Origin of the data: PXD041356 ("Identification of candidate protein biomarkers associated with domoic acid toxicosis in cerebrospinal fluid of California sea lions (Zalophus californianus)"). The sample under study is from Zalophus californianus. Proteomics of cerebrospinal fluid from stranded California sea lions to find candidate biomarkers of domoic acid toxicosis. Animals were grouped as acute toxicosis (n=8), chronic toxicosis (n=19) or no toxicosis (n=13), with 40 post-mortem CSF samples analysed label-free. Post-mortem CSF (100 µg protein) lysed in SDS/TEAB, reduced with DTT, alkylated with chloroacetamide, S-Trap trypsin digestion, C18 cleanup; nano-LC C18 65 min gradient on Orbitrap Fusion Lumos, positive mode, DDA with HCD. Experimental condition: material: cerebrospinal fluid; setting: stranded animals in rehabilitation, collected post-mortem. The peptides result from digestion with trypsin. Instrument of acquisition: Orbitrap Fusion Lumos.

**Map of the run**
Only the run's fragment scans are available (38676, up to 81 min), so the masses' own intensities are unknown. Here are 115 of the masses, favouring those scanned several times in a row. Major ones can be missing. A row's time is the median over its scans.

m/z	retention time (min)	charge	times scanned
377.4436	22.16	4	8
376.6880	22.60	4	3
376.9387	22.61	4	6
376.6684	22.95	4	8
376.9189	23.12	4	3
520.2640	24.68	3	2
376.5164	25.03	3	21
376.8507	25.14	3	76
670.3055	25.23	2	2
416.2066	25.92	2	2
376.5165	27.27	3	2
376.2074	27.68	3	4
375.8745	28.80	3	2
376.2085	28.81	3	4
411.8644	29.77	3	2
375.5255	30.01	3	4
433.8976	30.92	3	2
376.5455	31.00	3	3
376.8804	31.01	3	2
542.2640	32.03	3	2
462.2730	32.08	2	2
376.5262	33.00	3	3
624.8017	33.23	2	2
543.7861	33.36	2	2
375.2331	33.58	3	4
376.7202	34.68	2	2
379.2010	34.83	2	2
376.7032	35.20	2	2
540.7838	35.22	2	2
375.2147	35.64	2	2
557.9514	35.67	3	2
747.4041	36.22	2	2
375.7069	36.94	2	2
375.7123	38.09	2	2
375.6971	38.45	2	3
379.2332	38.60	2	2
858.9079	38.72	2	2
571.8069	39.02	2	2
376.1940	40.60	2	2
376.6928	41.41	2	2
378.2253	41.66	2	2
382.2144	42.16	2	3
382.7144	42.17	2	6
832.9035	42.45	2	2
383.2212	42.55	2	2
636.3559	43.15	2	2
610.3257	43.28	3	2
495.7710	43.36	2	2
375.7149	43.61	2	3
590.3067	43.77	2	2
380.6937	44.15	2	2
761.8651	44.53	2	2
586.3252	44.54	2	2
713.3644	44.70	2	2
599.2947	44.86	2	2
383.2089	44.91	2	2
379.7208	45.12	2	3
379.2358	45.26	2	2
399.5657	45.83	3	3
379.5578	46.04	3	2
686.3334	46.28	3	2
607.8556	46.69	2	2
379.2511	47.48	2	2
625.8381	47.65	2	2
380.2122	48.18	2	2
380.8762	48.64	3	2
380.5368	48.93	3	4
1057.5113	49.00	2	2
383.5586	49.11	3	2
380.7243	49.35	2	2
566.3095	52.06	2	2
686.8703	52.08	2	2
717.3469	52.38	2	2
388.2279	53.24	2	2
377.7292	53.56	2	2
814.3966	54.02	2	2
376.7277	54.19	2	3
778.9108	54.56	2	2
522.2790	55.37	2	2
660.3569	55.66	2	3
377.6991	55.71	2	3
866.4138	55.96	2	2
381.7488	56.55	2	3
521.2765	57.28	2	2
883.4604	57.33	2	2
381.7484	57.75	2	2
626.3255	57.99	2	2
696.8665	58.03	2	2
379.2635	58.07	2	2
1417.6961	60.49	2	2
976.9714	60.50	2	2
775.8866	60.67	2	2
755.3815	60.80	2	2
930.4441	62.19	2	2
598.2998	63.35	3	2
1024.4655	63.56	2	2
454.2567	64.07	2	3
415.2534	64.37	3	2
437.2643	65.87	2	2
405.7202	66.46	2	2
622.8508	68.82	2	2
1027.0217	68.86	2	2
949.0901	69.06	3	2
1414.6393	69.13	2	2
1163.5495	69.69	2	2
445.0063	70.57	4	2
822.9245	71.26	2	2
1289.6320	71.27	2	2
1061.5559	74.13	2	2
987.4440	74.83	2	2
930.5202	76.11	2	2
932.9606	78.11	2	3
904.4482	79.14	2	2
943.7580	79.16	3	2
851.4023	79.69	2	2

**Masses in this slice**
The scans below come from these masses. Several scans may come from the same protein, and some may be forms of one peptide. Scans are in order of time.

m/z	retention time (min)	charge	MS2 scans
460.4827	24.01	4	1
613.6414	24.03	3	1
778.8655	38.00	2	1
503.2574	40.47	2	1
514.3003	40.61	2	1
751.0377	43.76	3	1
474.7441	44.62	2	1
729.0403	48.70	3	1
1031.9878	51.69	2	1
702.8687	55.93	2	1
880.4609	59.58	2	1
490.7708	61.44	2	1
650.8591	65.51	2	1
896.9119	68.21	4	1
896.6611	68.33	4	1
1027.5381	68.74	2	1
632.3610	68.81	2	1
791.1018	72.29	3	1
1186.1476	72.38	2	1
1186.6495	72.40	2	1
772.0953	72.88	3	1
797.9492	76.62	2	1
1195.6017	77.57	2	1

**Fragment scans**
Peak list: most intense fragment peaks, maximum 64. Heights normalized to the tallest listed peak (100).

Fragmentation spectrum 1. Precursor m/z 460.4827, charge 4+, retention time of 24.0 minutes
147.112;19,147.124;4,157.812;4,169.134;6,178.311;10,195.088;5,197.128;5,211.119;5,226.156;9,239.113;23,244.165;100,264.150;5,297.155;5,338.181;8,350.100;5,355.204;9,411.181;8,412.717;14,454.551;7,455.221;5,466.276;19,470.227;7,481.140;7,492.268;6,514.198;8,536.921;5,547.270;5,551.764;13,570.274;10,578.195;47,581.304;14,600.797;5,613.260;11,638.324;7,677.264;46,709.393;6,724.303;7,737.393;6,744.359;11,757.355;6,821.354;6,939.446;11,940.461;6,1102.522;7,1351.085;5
Annotated peaks: 147.112: y1 +K; 466.276: y3 +YR; 581.304: y4 +D; 709.393: y5 +K; 355.204: y5 2+; 412.717: y6 2+ +D; 939.446: y7 +D; 470.227: y7 2+; 1102.522: y8 +Y; 551.764: y8 2+; 744.359: y12 2+; 638.324: b6; 737.393: b7 +V; 197.128: b2-H2O
Interpretation: ITHTGQVYDDKDYRK
Confidence: 99%

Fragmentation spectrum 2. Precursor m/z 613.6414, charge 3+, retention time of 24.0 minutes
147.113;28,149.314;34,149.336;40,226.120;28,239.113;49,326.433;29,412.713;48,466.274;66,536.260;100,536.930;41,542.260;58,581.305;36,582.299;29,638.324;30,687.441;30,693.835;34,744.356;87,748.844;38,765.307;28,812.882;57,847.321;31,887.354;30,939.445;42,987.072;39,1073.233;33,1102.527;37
The same neutral mass as scan 1, in a different charge state and at about the same time. Shared peaks include that scan's b6, y1, y3, y4, y6 2+, y7, y8 and y12 2+.
Annotated peaks: 147.113: y1 +K; 466.274: y3 +YR; 581.305: y4 +D; 412.713: y6 2+ +DK; 939.445: y7 +D; 1102.527: y8 +Y; 693.835: y11 2+ +GQV; 744.356: y12 2+ +T; 812.882: y13 2+ +H; 542.260: y13 3+; 638.324: b6; 239.113: TH internal
Interpretation: ITHTGQVYDDKDYRK
Confidence: 99%

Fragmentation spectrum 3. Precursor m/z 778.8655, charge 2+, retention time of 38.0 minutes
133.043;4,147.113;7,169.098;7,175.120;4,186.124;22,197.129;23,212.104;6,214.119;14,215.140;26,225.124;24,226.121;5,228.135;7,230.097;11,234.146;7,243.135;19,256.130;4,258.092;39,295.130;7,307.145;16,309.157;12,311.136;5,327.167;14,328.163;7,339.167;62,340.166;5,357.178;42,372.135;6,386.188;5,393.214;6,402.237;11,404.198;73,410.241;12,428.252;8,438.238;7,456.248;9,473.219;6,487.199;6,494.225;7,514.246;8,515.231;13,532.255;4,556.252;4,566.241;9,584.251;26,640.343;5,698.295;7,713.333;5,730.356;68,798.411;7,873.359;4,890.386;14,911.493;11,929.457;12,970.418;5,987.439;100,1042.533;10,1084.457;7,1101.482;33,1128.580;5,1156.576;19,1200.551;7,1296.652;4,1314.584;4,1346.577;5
Annotated peaks: 147.113: y1 +K; 307.145: y2 +C[Carbamidomethyl]; 404.198: y3 +P; 532.255: y4 +Q; 730.356: y6 +PT; 890.386: y7 +C[Carbamidomethyl]; 987.439: y8 +P; 494.225: y8 2+; 1101.482: y9 +N; 1200.551: y10 +V; 1314.584: y11 +N; 243.135: b2 +EL; 357.178: b3 +N; 456.248: b4 +V; 386.188: y3-H2O; 514.246: y4-H2O; 515.231: y4-NH3; 713.333: y6-NH3; 873.359: y7-NH3; 970.418: y8-NH3; 1084.457: y9-NH3; 225.124: b2-H2O; 339.167: b3-H2O; 438.238: b4-H2O; 215.140: a2; 428.252: a4; 186.124: NV-CO internal; 212.104: NP internal; 214.119: NV internal; 226.121: QP internal; 228.135: LN internal; 230.097: PC[Carbamidomethyl]-CO internal; 258.092: PC[Carbamidomethyl] internal; 309.157: PTQ-H2O internal; 327.167: PTQ internal; 328.163: NVN internal; 372.135: NPC[Carbamidomethyl] internal; 487.199: C[Carbamidomethyl]PTQ internal; 584.251: PC[Carbamidomethyl]PTQ internal; 133.043: imm. C(cam)
Interpretation: ELNVNPC[Carbamidomethyl]PTQPC[Carbamidomethyl]K
Confidence: 99%
Likely also present: RPISADSAIMNPASK (2+, m/z 779.41): 234.146: y2; 402.237: y4; 640.343: b6; 798.411: b8; 911.493: b9; 1042.533: b10; 1156.576: b11

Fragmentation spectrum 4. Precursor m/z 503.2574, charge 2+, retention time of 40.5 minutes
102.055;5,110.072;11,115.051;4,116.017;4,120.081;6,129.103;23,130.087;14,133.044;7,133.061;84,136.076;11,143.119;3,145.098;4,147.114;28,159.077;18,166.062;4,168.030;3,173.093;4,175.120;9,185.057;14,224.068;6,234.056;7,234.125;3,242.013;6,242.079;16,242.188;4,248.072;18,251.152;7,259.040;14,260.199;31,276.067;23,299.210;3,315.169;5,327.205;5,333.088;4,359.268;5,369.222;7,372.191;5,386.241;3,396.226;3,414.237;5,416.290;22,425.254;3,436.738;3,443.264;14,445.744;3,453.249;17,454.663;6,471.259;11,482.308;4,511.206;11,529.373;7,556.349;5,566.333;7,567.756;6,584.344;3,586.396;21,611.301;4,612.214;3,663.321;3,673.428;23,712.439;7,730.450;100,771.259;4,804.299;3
Annotated peaks: 147.114: y1 +K; 260.199: y2 +I; 359.268: y3 +V; 416.290: y4 +G; 529.373: y5 +L; 586.396: y6 +G; 673.428: y7 +S; 730.450: y8 +G; 445.744: y9 2+ +C[Carbamidomethyl]; 276.067: b2 +DC[Carbamidomethyl]; 333.088: b3 +G; 129.103: y1-H2O; 130.087: y1-NH3; 242.188: y2-H2O; 712.439: y8-H2O; 436.738: y9-H2O 2+; 248.072: a2; 315.169: GSGL internal; 327.205: GLGV internal; 133.044: imm. C(cam)
Interpretation: DC[Carbamidomethyl]GSGLGVIK
Confidence: 99%

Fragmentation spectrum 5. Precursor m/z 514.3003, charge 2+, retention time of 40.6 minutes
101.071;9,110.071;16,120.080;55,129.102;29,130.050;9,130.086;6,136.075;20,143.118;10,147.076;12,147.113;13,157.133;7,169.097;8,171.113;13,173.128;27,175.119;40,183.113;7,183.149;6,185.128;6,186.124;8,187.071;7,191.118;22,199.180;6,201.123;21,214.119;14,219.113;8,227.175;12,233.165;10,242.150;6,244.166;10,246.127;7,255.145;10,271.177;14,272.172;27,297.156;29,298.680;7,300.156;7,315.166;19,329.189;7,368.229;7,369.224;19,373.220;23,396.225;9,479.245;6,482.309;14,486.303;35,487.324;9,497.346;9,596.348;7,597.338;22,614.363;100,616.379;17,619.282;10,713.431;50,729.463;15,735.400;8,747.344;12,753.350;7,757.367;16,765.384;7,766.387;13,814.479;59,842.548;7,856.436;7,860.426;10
Annotated peaks: 175.119: y1 +R; 272.172: y2 +P; 373.220: y3 +T; 486.303: y4 +L; 614.363: y5 +Q; 713.431: y6 +V; 814.479: y7 +T; 214.119: b3 +GGV; 315.166: b4 +T; 255.145: y2-NH3; 596.348: y5-H2O; 597.338: y5-NH3; 298.680: y5-H2O 2+; 297.156: b4-H2O; 396.225: b5-H2O; 186.124: a3; 173.128: VT-CO internal; 183.113: VT-H2O internal; 201.123: VT internal; 242.150: QL internal; 101.071: imm. Q
Interpretation: GGVTVQLTPR
Confidence: 99%

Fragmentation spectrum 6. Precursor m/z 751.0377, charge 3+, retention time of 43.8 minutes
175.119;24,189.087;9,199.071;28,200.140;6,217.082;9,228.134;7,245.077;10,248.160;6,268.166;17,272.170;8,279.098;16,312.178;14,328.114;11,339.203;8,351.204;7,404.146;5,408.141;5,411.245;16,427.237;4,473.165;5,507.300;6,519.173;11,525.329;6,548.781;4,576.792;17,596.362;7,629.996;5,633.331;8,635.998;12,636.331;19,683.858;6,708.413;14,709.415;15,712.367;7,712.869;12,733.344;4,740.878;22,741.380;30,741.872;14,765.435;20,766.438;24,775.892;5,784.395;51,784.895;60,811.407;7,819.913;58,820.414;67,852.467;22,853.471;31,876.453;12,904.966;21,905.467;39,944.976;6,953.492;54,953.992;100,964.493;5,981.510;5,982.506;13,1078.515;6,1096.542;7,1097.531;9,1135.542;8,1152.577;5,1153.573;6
Annotated peaks: 175.119: y1 +R; 272.170: y2 +P; 525.329: y4 +PR; 596.362: y5 +A; 1152.577: y11; 576.792: y11 2+; 633.331: y12 2+ +L; 683.858: y13 2+ +T; 712.367: y14 2+ +G; 740.878: y15 2+ +G; 784.395: y16 2+ +S; 819.913: y17 2+ +A; 876.453: y18 2+ +L; 904.966: y19 2+ +G; 953.492: y20 2+ +P; 635.998: y20 3+; 217.082: b2 +DT; 411.245: y3-NH3; 1135.542: y11-NH3; 811.407: y17-NH3 2+; 944.976: y20-NH3 2+; 199.071: b2-H2O; 328.114: b3-H2O; 189.087: a2; 268.166: PGL internal; 339.203: PGLA internal; 636.331: y20 3+ isotope; 712.869: y14 2+ isotope; 741.380: y15 2+ isotope; 784.895: y16 2+ isotope; 820.414: y17 2+ isotope; 905.467: y19 2+ isotope; 953.992: y20 2+ isotope; 1153.573: y11 isotope
Interpretation: DTEPGLASGGTLGPSGEEAPRPR
Confidence: 99%

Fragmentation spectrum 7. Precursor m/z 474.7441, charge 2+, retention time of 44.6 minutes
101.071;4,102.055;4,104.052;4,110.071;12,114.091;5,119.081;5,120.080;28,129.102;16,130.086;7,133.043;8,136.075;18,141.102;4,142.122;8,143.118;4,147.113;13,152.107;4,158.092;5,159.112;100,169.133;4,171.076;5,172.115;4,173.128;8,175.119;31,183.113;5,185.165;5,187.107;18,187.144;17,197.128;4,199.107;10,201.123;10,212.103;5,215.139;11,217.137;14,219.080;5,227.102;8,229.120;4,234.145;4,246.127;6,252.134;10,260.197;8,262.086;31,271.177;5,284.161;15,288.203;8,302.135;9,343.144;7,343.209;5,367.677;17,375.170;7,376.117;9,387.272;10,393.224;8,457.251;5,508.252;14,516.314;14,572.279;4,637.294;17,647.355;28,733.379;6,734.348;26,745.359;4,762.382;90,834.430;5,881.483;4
Annotated peaks: 175.119: y1 +R; 393.224: y3 +FA; 508.252: y4 +D; 637.294: y5 +E; 734.348: y6 +P; 367.677: y6 2+; 215.139: b2 +LT; 158.092: y1-NH3; 197.128: b2-H2O; 187.144: a2; 102.055: imm. E; 120.080: imm. F
Interpretation: LTPEDFAR
Confidence: 99%

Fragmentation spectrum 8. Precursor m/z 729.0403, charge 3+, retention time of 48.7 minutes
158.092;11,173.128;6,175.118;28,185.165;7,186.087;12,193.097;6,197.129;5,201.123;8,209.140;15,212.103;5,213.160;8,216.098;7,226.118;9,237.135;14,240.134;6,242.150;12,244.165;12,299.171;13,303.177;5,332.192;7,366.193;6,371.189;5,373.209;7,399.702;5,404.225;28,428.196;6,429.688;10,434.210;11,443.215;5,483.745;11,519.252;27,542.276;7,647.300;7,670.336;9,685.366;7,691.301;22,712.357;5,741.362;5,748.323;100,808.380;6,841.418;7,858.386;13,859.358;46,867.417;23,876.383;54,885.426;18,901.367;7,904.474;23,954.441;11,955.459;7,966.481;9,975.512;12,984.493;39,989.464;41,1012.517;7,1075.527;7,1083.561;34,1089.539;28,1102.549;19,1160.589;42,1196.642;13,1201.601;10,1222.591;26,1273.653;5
Annotated peaks: 175.118: y1 +R; 303.177: y2 +Q; 404.225: y3 +T; 519.252: y4 +D; 691.301: y6 +GD; 748.323: y7 +G; 876.383: y8 +Q; 989.464: y9 +L; 1102.549: y10 +L; 542.276: b5; 670.336: b6 +Q; 371.189: b7 2+ +A; 399.702: b8 2+ +G; 885.426: b9 +S; 443.215: b9 2+; 984.493: b10 +V; 1083.561: b11 +V; 1196.642: b12 +L; 158.092: y1-NH3; 859.358: y8-NH3; 429.688: y8-H2O 2+; 226.118: b2-NH3; 867.417: b9-H2O; 434.210: b9-H2O 2+; 966.481: b10-H2O; 483.745: b10-H2O 2+; 185.165: VL-CO internal; 186.087: QG internal; 212.103: NP internal; 213.160: VL internal; 216.098: AGS internal; 242.150: LQ internal; 299.171: LQG internal; 428.196: PAMQ internal
Interpretation: KNPAMQAGSVVLLQGGDDTQR
Confidence: 99%

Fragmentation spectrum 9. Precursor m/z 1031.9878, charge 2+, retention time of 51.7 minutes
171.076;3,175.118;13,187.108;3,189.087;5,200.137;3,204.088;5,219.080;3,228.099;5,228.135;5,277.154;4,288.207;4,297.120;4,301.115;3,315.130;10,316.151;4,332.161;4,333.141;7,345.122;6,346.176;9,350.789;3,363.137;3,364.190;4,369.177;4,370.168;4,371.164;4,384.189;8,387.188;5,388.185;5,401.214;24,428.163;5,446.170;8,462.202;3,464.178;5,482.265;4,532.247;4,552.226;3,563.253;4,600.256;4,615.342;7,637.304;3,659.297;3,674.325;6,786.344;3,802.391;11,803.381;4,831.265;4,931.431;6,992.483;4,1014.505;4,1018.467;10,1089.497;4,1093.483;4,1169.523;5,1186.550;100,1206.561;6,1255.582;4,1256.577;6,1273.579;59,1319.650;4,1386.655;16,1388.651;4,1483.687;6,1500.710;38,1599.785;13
Annotated peaks: 175.118: y1 +R; 401.214: y3 +PE; 674.325: y5 +C[Carbamidomethyl]L; 802.391: y6 +Q; 931.431: y7 +E; 1018.467: y8 +S; 1089.497: y9 +A; 1186.550: y10 +P; 1273.579: y11 +S; 637.304: y11 2+; 1386.655: y12 +L; 1500.710: y13 +N; 1599.785: y14 +V; 189.087: b2 +TS; 333.141: b4 +GS; 464.178: b5 +M; 563.253: b6 +V; 384.189: y3-NH3; 1169.523: y10-NH3; 1255.582: y11-H2O; 1256.577: y11-NH3; 1483.687: y13-NH3; 171.076: b2-H2O; 228.099: b3-H2O; 315.130: b4-H2O; 446.170: b5-H2O; 200.137: NL-CO internal; 219.080: SM internal; 228.135: NL internal
Interpretation: TSGSMVNLSPASEQC[Carbamidomethyl]LPER
Confidence: 99%

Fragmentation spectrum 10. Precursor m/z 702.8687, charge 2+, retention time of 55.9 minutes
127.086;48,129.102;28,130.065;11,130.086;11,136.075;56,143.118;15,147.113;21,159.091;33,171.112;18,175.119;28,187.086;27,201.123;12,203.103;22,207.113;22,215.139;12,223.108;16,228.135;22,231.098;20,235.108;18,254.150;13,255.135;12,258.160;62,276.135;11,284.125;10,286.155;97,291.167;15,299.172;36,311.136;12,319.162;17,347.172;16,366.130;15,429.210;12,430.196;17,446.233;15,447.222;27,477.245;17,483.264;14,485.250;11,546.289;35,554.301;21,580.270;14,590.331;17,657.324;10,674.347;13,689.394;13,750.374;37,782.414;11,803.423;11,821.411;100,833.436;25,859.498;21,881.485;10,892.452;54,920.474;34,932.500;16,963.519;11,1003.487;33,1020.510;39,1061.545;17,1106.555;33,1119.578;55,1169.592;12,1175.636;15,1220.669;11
Annotated peaks: 147.113: y1 +K; 319.162: y3 +GD; 447.222: y4 +Q; 546.289: y5 +V; 674.347: y6 +Q; 821.411: y7 +F; 892.452: y8 +A; 1020.510: y9 +Q; 1119.578: y10 +V; 286.155: b2 +VW; 129.102: y1-H2O; 130.086: y1-NH3; 429.210: y4-H2O; 430.196: y4-NH3; 657.324: y6-NH3; 1003.487: y9-NH3; 258.160: a2; 228.135: VQ internal; 276.135: FQ internal; 299.172: VQA internal; 347.172: QAF internal; 485.250: WVQA internal; 159.091: imm. W
Interpretation: VWVQAFQVQGDK
Confidence: 99%
Likely also present: TESTQGLVLWSGK (2+, m/z 703.37): 231.098: b2; 291.167: y3; 477.245: y4; 590.331: y5; 689.394: y6; 859.498: y8; 1175.636: y11

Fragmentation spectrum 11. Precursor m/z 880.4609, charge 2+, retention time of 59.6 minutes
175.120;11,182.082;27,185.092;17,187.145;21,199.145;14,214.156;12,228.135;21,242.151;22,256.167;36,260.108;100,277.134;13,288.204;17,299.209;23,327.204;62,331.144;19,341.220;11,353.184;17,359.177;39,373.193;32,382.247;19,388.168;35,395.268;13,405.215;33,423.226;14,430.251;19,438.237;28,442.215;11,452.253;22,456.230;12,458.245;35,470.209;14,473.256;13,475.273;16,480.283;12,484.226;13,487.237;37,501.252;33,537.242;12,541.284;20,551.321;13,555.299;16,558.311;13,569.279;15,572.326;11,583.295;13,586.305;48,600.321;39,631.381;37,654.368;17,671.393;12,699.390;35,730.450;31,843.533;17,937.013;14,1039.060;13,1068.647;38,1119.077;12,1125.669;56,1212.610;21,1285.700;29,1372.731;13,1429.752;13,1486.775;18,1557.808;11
Annotated peaks: 175.120: y1 +R; 288.204: y2 +L; 631.381: y5 +TLE; 730.450: y6 +V; 843.533: y7 +L; 1068.647: y9 +PQ; 1125.669: y10 +G; 1285.700: y11 +C[Carbamidomethyl]; 1372.731: y12 +S; 1429.752: y13 +G; 1486.775: y14 +G; 1557.808: y15 +A; 185.092: b2-H2O; 341.220: QLV internal
Interpretation: TTAGGSC[Carbamidomethyl]GPQLVTLELR
Confidence: 99%

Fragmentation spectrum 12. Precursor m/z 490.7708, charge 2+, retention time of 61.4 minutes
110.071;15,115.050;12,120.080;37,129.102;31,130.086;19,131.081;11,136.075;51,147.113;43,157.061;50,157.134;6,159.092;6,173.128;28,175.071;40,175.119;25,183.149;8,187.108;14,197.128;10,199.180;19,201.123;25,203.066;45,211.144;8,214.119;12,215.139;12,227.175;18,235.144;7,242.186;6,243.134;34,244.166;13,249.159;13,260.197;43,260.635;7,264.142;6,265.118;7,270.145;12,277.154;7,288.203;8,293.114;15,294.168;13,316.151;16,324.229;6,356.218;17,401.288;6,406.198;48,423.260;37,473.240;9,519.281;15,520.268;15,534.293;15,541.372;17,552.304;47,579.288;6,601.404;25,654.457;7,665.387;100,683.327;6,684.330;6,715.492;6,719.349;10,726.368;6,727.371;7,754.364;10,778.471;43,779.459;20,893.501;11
Annotated peaks: 147.113: y1 +K; 260.197: y2 +L; 423.260: y3 +Y; 552.304: y4 +E; 665.387: y5 +L; 778.471: y6 +I; 893.501: y7 +D; 203.066: b2 +SD; 316.151: b3 +I; 129.102: y1-H2O; 130.086: y1-NH3; 242.186: y2-H2O; 534.293: y4-H2O; 175.071: a2; 199.180: IL-CO internal; 215.139: LE-CO internal; 227.175: IL internal; 243.134: LE internal; 249.159: YL-CO internal; 265.118: EY-CO internal; 277.154: YL internal; 293.114: EY internal; 356.218: ILE internal; 406.198: LEY internal; 519.281: ILEY internal; 136.075: imm. Y
Interpretation: SDILEYLK
Confidence: 99%
Likely also present: RHPEYAISLLLR (3+, m/z 489.95): 175.119: y1; 288.203: y2; 294.168: b2; 401.288: y3; 601.404: y5; 683.327: b5; 754.364: b6

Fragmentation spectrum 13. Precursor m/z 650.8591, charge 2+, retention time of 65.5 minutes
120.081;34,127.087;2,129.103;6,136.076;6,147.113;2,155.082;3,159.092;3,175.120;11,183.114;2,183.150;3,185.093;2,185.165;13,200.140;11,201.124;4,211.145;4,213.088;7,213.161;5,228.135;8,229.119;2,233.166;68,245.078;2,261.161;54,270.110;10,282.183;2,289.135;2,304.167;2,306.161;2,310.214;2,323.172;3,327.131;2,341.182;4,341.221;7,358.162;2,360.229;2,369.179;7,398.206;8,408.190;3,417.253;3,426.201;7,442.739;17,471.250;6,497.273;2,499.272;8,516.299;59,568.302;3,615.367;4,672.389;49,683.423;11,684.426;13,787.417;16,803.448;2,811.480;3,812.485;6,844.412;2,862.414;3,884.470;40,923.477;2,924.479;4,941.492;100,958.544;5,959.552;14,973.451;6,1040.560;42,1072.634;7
Annotated peaks: 175.120: y1 +R; 306.161: y2 +M; 516.299: y4 +PI; 615.367: y5 +V; 672.389: y6 +G; 787.417: y7 +D; 884.470: y8 +P; 442.739: y8 2+; 941.492: y9 +G; 471.250: y9 2+; 1040.560: y10 +V; 261.161: b2 +FL; 360.229: b3 +V; 417.253: b4 +G; 289.135: y2-NH3; 499.272: y4-NH3; 923.477: y9-H2O; 233.166: a2; 127.087: GP-CO internal; 155.082: GP internal; 183.150: PI-CO internal; 185.093: PD-CO internal; 185.165: LV-CO internal; 211.145: PI internal; 213.088: PD internal; 213.161: LV internal; 270.110: GPD internal; 310.214: VPI internal; 327.131: GPDG internal; 369.179: VGPD internal; 120.081: imm. F
Interpretation: FLVGPDGVPIMR
Confidence: 99%

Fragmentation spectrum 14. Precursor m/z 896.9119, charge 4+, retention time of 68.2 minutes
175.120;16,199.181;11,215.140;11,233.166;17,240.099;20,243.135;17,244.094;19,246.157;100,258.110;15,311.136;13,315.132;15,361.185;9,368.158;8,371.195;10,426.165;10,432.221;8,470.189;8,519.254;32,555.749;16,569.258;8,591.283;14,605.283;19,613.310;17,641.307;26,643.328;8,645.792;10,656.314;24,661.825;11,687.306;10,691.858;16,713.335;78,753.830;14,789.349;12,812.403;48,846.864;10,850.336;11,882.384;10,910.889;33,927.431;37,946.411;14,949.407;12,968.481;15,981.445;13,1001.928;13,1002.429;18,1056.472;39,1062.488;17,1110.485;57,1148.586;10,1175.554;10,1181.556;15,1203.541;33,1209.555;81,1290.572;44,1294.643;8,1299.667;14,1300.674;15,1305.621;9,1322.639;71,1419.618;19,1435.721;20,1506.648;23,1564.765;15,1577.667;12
Annotated peaks: 175.120: y1 +R; 246.157: y2 +A; 361.185: y3 +D; 432.221: y4 +A; 519.254: y5 +S; 656.314: y6 +H; 713.335: y7 +G; 812.403: y8 +V; 927.431: y9 +D; 1056.472: y10 +E; 1203.541: y11 +F; 1290.572: y12 +S; 645.792: y12 2+; 1419.618: y13 +E; 1506.648: y14 +S; 753.830: y14 2+; 789.349: y15 2+ +A; 846.864: y16 2+ +D; 882.384: y17 2+ +A; 910.889: y18 2+ +G; 946.411: y19 2+ +A; 641.307: b5; 981.445: b9; 1110.485: b10 +E; 555.749: b10 2+; 1209.555: b11 +V; 605.283: b11 2+; 1322.639: b12 +L; 661.825: b12 2+; 1435.721: b13 +L; 1564.765: b14 +E; 1001.928: y20-NH3 2+; 1305.621: b12-NH3; 233.166: a2; 613.310: a5; 1181.556: a11; 1294.643: a12; 215.140: LE-CO internal; 240.099: EQ-H2O internal; 243.135: LE internal; 244.094: NE internal; 258.110: EQ internal; 315.132: AGAD internal; 371.195: LEQ internal; 470.189: PGGEE internal; 569.258: PGGEEV internal; 1002.429: y20-NH3 2+ isotope
Interpretation: FLNEHPGGEEVLLEQAGADASESFEDVGHSADAR via the M+1 peak
Confidence: 90%
Lower-ranked matches: FLNEHPGGEEVLLEQ[Deamidated]AGADASESFEDVGHSADAR 5%
The 1 Da shift has two readings: isotope or deamidation.

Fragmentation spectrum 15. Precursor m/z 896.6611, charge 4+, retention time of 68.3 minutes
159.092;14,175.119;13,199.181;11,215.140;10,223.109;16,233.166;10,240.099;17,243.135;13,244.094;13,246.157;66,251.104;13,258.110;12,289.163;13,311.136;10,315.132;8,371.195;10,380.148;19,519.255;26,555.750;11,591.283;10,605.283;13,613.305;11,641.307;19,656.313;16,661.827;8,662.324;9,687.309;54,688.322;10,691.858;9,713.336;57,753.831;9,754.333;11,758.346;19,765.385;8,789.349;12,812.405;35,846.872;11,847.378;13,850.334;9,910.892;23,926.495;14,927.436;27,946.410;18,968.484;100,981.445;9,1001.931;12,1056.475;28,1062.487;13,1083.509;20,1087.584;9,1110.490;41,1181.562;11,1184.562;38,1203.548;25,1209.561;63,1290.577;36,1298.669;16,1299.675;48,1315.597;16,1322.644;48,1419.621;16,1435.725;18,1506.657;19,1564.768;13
Annotated peaks: 175.119: y1 +R; 246.157: y2 +A; 519.255: y5 +SAD; 656.313: y6 +H; 713.336: y7 +G; 812.405: y8 +V; 927.436: y9 +D; 1056.475: y10 +E; 1203.548: y11 +F; 1290.577: y12 +S; 1419.621: y13 +E; 1506.657: y14 +S; 753.831: y14 2+; 789.349: y15 2+ +A; 910.892: y18 2+ +GAD; 946.410: y19 2+ +A; 641.307: b5; 981.445: b9; 1110.490: b10 +E; 555.750: b10 2+; 1209.561: b11 +V; 605.283: b11 2+; 1322.644: b12 +L; 661.827: b12 2+; 1435.725: b13 +L; 1564.768: b14 +E; 1001.931: y20-NH3 2+; 233.166: a2; 1181.562: a11; 215.140: LE-CO internal; 240.099: EQ-H2O internal; 243.135: LE internal; 244.094: NE internal; 258.110: EQ internal; 315.132: AGAD internal; 371.195: LEQ internal; 662.324: b12 2+ isotope; 754.333: y14 2+ isotope
Interpretation: FLNEHPGGEEVLLEQAGADASESFEDVGHSADAR
Confidence: 99%

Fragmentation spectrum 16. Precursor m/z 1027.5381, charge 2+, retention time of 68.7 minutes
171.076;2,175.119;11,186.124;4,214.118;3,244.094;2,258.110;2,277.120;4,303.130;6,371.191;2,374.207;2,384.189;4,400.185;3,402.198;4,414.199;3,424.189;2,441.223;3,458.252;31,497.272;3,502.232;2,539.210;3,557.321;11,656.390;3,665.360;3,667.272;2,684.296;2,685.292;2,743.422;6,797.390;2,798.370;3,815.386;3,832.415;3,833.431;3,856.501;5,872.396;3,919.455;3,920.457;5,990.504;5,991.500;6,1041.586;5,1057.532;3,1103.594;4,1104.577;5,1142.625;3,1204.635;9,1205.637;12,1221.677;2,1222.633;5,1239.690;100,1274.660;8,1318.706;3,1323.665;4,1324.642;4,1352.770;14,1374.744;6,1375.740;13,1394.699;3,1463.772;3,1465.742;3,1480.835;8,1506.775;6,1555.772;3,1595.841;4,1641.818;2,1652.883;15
Annotated peaks: 175.119: y1 +R; 458.252: y3 +PW; 557.321: y4 +V; 656.390: y5 +V; 743.422: y6 +S; 856.501: y7 +L; 1041.586: y9 +GQ; 1142.625: y10 +T; 1239.690: y11 +P; 1352.770: y12 +L; 1480.835: y13 +Q; 1595.841: y14 +D; 1652.883: y15 +G; 303.130: b3 +STN; 402.198: b4 +V; 815.386: b8; 441.223: y3-NH3; 1221.677: y11-H2O; 171.076: b2-H2O; 384.189: b4-H2O; 684.296: b7-H2O; 797.390: b8-H2O; 798.370: b8-NH3; 374.207: a4; 186.124: NV-CO internal; 214.118: NV internal; 244.094: DQ internal; 400.185: VGDQ internal; 414.199: GDQL internal; 497.272: PTGQL internal
Interpretation: STNVGDQLPTGQLSVVPWR
Confidence: 99%

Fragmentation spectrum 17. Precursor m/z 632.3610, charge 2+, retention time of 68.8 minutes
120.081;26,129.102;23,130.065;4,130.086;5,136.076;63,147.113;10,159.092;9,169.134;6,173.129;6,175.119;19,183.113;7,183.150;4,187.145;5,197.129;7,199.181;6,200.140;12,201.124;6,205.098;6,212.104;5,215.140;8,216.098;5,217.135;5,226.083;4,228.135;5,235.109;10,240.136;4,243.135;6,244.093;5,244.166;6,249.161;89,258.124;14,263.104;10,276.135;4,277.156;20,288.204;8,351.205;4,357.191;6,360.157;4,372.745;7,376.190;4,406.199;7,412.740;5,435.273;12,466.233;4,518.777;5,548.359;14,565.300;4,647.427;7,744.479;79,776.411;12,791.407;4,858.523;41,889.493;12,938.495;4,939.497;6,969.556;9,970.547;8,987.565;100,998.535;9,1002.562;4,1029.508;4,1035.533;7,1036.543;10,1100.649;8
Annotated peaks: 175.119: y1 +R; 288.204: y2 +L; 435.273: y3 +F; 548.359: y4 +L; 647.427: y5 +V; 744.479: y6 +P; 372.745: y6 2+; 858.523: y7 +N; 987.565: y8 +E; 1100.649: y9 +I; 277.156: b2 +YI; 406.199: b3 +E; 969.556: y8-H2O; 970.547: y8-NH3; 249.161: a2; 169.134: PV-CO internal; 197.129: PV internal; 212.104: NP internal; 215.140: IE-CO internal; 216.098: EN-CO internal; 226.083: EN-H2O internal; 243.135: IE internal; 244.093: EN internal; 120.081: imm. F; 136.076: imm. Y
Interpretation: YIENPVLFLR
Confidence: 99%

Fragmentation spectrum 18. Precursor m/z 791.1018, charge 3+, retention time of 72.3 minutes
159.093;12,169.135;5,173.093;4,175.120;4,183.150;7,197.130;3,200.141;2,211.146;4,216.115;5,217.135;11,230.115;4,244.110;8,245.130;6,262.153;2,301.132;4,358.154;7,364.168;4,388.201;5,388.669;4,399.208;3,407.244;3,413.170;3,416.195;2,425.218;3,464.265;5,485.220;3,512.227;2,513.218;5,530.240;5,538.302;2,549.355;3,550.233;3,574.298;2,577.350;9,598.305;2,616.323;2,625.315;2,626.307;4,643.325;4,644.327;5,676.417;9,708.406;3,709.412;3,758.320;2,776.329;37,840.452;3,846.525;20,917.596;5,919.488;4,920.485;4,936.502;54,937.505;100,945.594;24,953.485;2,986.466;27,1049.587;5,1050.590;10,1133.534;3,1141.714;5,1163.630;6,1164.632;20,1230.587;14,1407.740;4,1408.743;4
Annotated peaks: 364.168: y3 +GC[Carbamidomethyl]K; 550.233: y5 +AD; 776.329: y7 +PE; 388.669: y7 2+; 986.466: y9 +PI; 1133.534: y10 +F; 1230.587: y11 +P; 407.244: b4; 464.265: b5 +G; 577.350: b6 +I; 676.417: b7 +V; 846.525: b9 +LG; 945.594: b10 +V; 1141.714: b12 +PV; 758.320: y7-H2O; 485.220: y9-NH3 2+; 549.355: a6; 917.596: a10; 413.170: PEAD internal; 538.302: PVPFP internal
Interpretation: AVVHGIVLGVPVPFPIPEADGC[Carbamidomethyl]K
Confidence: 99%

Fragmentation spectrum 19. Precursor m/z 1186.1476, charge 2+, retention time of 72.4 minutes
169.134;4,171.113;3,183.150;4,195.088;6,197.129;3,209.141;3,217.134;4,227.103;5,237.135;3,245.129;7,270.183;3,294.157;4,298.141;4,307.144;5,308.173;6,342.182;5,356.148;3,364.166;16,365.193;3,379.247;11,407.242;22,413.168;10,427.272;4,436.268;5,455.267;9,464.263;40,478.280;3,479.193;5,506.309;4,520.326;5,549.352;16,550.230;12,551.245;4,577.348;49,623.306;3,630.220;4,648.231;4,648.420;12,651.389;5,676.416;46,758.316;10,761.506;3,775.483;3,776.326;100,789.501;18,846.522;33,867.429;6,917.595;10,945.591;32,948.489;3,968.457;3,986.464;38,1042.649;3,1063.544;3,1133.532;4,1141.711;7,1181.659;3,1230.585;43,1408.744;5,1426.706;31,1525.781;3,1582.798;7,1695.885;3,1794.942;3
The same neutral mass as scan 18, at another charge and at about the same time. Recurring here: that scan's b10, b12, y3, y5, y7, y9, y10 and y11.
Annotated peaks: 307.144: y2 +C[Carbamidomethyl]K; 364.166: y3 +G; 479.193: y4 +D; 550.230: y5 +A; 776.326: y7 +PE; 986.464: y9 +PI; 1133.532: y10 +F; 1230.585: y11 +P; 1426.706: y13 +PV; 1525.781: y14 +V; 1582.798: y15 +G; 1695.885: y16 +L; 1794.942: y17 +V; 171.113: b2 +AV; 270.183: b3 +V; 407.242: b4 +H; 464.263: b5 +G; 577.348: b6 +I; 676.416: b7 +V; 789.501: b8 +L; 846.522: b9 +G; 945.591: b10 +V; 1042.649: b11 +P; 1141.711: b12 +V; 758.316: y7-H2O; 968.457: y9-H2O; 379.247: a4; 436.268: a5; 549.352: a6; 648.420: a7; 761.506: a8; 917.595: a10; 169.134: VP-CO internal; 195.088: HG internal; 197.129: VP internal; 209.141: VH-CO internal; 217.134: PF-CO internal; 227.103: PE internal; 237.135: VH internal; 245.129: PF internal; 294.157: VHG internal; 298.141: PEA internal; 308.173: HGI internal; 342.182: PFP internal; 413.168: PEAD internal; 455.267: PFPI internal; 623.306: PIPEAD internal; 630.220: PEADGC[Carbamidomethyl] internal; 651.389: PVPFPI internal
Interpretation: AVVHGIVLGVPVPFPIPEADGC[Carbamidomethyl]K
Confidence: 99%

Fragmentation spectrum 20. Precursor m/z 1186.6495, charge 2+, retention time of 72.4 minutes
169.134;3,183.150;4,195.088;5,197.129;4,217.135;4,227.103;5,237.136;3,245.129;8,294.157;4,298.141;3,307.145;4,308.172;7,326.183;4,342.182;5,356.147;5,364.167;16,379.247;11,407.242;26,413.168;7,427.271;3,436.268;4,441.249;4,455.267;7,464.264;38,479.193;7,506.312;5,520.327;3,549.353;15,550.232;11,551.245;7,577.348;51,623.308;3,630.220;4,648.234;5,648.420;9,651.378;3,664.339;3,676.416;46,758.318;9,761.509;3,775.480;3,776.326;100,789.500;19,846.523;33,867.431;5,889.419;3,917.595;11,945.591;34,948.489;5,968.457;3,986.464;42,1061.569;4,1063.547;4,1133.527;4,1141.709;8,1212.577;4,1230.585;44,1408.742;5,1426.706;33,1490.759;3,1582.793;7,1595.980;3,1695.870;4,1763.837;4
Annotated peaks: 307.145: y2 +C[Carbamidomethyl]K; 364.167: y3 +G; 479.193: y4 +D; 550.232: y5 +A; 776.326: y7 +PE; 889.419: y8 +I; 986.464: y9 +P; 1133.527: y10 +F; 1230.585: y11 +P; 1426.706: y13 +PV; 1582.793: y15 +GV; 1695.870: y16 +L; 407.242: b4; 464.264: b5 +G; 577.348: b6 +I; 676.416: b7 +V; 789.500: b8 +L; 846.523: b9 +G; 945.591: b10 +V; 1141.709: b12 +PV; 1595.980: b16; 758.318: y7-H2O; 968.457: y9-H2O; 1212.577: y11-H2O; 379.247: a4; 436.268: a5; 549.353: a6; 648.420: a7; 761.509: a8; 917.595: a10; 169.134: VP-CO internal; 195.088: HG internal; 197.129: VP internal; 217.135: PF-CO internal; 227.103: PE internal; 237.136: VH internal; 245.129: PF internal; 294.157: VHG internal; 298.141: PEA internal; 308.172: HGI internal; 342.182: PFP internal; 413.168: PEAD internal; 441.249: PVPF internal; 455.267: PFPI internal; 623.308: PIPEAD internal; 630.220: PEADGC[Carbamidomethyl] internal
Interpretation: AVVHGIVLGVPVPFPIPEADGC[Carbamidomethyl]K via the M+1 peak
Confidence: 99%

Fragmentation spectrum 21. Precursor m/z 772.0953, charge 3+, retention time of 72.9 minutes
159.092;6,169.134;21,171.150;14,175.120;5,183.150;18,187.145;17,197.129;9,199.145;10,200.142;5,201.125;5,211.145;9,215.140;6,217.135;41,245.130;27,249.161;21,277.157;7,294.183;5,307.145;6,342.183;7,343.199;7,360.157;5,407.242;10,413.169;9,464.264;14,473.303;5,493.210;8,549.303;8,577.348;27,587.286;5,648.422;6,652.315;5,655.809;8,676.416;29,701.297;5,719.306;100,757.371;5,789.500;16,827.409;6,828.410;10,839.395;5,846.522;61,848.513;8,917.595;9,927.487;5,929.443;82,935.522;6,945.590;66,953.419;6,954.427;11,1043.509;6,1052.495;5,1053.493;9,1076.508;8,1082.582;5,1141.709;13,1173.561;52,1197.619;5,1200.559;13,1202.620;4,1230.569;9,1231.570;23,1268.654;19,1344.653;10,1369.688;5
Against scan 19, this peptide measures about 57.02 Da lighter. Recurring here: that scan's b4, b5, b6, b7, b8, b9, b10 and b12. Shifted by that mass: scan 19's y3 to 307.145, y5 to 493.210, y7 to 719.306, y9 to 929.443, y10 to 1076.508.
Annotated peaks: 307.145: y3 +GCK; 493.210: y5 +AD; 719.306: y7 +PE; 360.157: y7 2+; 929.443: y9 +PI; 1076.508: y10 +F; 1173.561: y11 +P; 587.286: y11 2+; 1369.688: y13 +PV; 407.242: b4; 464.264: b5 +G; 577.348: b6 +I; 676.416: b7 +V; 789.500: b8 +L; 846.522: b9 +G; 945.590: b10 +V; 473.303: b10 2+; 1141.709: b12 +PV; 701.297: y7-H2O; 648.422: a7; 917.595: a10; 169.134: VP-CO internal; 171.150: VV-CO internal; 183.150: PI-CO internal; 197.129: VP internal; 199.145: VV internal; 211.145: PI internal; 217.135: PF-CO internal; 245.130: PF internal; 294.183: PVP internal; 342.183: PFP internal; 413.169: PEAD internal
Interpretation: AVVHGIVLGVPVPFPIPEADGCK
Confidence: 99%

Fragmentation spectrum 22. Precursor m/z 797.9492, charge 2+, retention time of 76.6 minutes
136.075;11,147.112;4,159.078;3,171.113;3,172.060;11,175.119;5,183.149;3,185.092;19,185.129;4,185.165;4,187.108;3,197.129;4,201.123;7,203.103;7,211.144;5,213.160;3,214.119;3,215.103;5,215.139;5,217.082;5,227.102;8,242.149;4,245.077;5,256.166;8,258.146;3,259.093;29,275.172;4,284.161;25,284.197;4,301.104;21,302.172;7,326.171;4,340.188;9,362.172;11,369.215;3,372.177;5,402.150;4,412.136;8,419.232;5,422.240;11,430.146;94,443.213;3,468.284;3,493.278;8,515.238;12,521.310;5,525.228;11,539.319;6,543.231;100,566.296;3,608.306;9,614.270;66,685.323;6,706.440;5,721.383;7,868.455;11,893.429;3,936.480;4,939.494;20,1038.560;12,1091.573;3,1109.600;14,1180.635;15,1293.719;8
Annotated peaks: 147.112: y1 +K; 275.172: y2 +Q; 422.240: y3 +F; 493.278: y4 +A; 608.306: y5 +D; 721.383: y6 +L; 868.455: y7 +F; 939.494: y8 +A; 1038.560: y9 +V; 1109.600: y10 +A; 1180.635: y11 +A; 1293.719: y12 +L; 203.103: b2 +TT; 302.172: b3 +V; 258.146: y2-NH3; 185.092: b2-H2O; 284.161: b3-H2O; 468.284: b5-H2O; 539.319: b6-H2O; 242.149: AAV internal; 256.166: LAA internal; 284.197: VLA internal
Interpretation: TTVLAAVAFLDAFQK
Confidence: 99%

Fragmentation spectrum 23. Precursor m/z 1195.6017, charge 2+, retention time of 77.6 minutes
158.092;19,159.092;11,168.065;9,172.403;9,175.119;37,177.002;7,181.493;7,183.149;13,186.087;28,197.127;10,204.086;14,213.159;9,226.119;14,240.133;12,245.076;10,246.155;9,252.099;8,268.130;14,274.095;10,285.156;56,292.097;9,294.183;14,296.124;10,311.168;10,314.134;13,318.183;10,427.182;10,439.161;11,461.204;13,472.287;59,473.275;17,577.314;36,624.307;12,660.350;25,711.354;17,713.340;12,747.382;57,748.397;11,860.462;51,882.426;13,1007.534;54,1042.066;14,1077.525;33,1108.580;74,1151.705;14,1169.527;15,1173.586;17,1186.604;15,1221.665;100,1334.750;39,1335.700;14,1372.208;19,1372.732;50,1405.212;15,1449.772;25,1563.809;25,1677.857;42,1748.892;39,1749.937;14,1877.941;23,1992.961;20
Annotated peaks: 175.119: y1 +R; 472.287: y4 +PVT; 660.350: y6 +GM; 747.382: y7 +S; 860.462: y8 +L; 1007.534: y9 +F; 1108.580: y10 +T; 1221.665: y11 +L; 1334.750: y12 +I; 1449.772: y13 +D; 1563.809: y14 +N; 1677.857: y15 +N; 1748.892: y16 +A; 1877.941: y17 +E; 1992.961: y18 +D; 186.087: b2 +NA; 285.156: b3 +V; 713.340: b7; 1169.527: b11; 268.130: b3-NH3; 158.092: a2; 1186.604: parent-H2O 2+; 197.127: PV internal; 213.159: VL internal; 245.076: DE internal
Interpretation: NAVLDEANNDILTFLSGMPVTR
Confidence: 90%

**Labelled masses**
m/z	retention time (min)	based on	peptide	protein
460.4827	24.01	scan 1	ITHTGQVYDDKDYRK	NDUFS6
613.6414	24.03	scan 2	ITHTGQVYDDKDYRK	NDUFS6
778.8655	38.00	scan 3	ELNVNPC[Carbamidomethyl]PTQPC[Carbamidomethyl]K	NPC2
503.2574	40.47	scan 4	DC[Carbamidomethyl]GSGLGVIK	NPC2
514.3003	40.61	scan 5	GGVTVQLTPR	Prothrombin (A0A6P9EW85)
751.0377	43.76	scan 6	DTEPGLASGGTLGPSGEEAPRPR	MTSS2
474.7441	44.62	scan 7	LTPEDFAR	VTA1
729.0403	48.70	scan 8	KNPAMQAGSVVLLQGGDDTQR	PEPD
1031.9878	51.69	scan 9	TSGSMVNLSPASEQC[Carbamidomethyl]LPER	Prothrombin (A0A6P9EW85)
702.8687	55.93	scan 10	VWVQAFQVQGDK	LAMP1
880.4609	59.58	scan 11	TTAGGSC[Carbamidomethyl]GPQLVTLELR	LAMP1
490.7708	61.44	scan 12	SDILEYLK	a variant or close relative of GPX3
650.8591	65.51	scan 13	FLVGPDGVPIMR	GPX3
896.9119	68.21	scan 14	FLNEHPGGEEVLLEQAGADASESFEDVGHSADAR via the M+1 peak	Cytochrome b5 (A0A6J2F186)
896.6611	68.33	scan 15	FLNEHPGGEEVLLEQAGADASESFEDVGHSADAR	Cytochrome b5 (A0A6J2F186)
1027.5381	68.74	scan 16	STNVGDQLPTGQLSVVPWR	AP3M2
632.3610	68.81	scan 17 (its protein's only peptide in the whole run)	YIENPVLFLR	TTLL12 (rests on one peptide)
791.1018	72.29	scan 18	AVVHGIVLGVPVPFPIPEADGC[Carbamidomethyl]K	NPC2
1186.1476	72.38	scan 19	AVVHGIVLGVPVPFPIPEADGC[Carbamidomethyl]K	NPC2
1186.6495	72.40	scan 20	AVVHGIVLGVPVPFPIPEADGC[Carbamidomethyl]K via the M+1 peak	NPC2
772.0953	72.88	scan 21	AVVHGIVLGVPVPFPIPEADGCK	NPC2
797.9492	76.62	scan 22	TTVLAAVAFLDAFQK	MTSS2
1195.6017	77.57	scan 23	NAVLDEANNDILTFLSGMPVTR	DAGLA

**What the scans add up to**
- Scans 3, 4, 18, 19, 20 and 21: 3 peptides of NPC intracellular cholesterol transporter 2 (NPC2, A0A6J2BCN1). These scans cover residues 26-48 and 72-94 of its 149 residues.
- Scans 5 and 9: 2 peptides of Prothrombin (F2, A0A6P9EW85). These scans cover residues 190-218 of its 622 residues.
- Scans 6 and 22: 2 peptides of Protein MTSS 2 isoform X1 (MTSS2, A0A6J2FBX7). These scans cover residues 118-132 and 475-497 of its 814 residues.
- Scans 10 and 11: 2 peptides of Lysosome-associated membrane glycoprotein 1 (LAMP1, A0A6J2CL79). These scans cover residues 259-275 and 353-364 of its 413 residues.
- Scans 12 and 13: 2 peptides of Glutathione peroxidase (GPX3, A0A6J2E6Y3) or of its close relatives.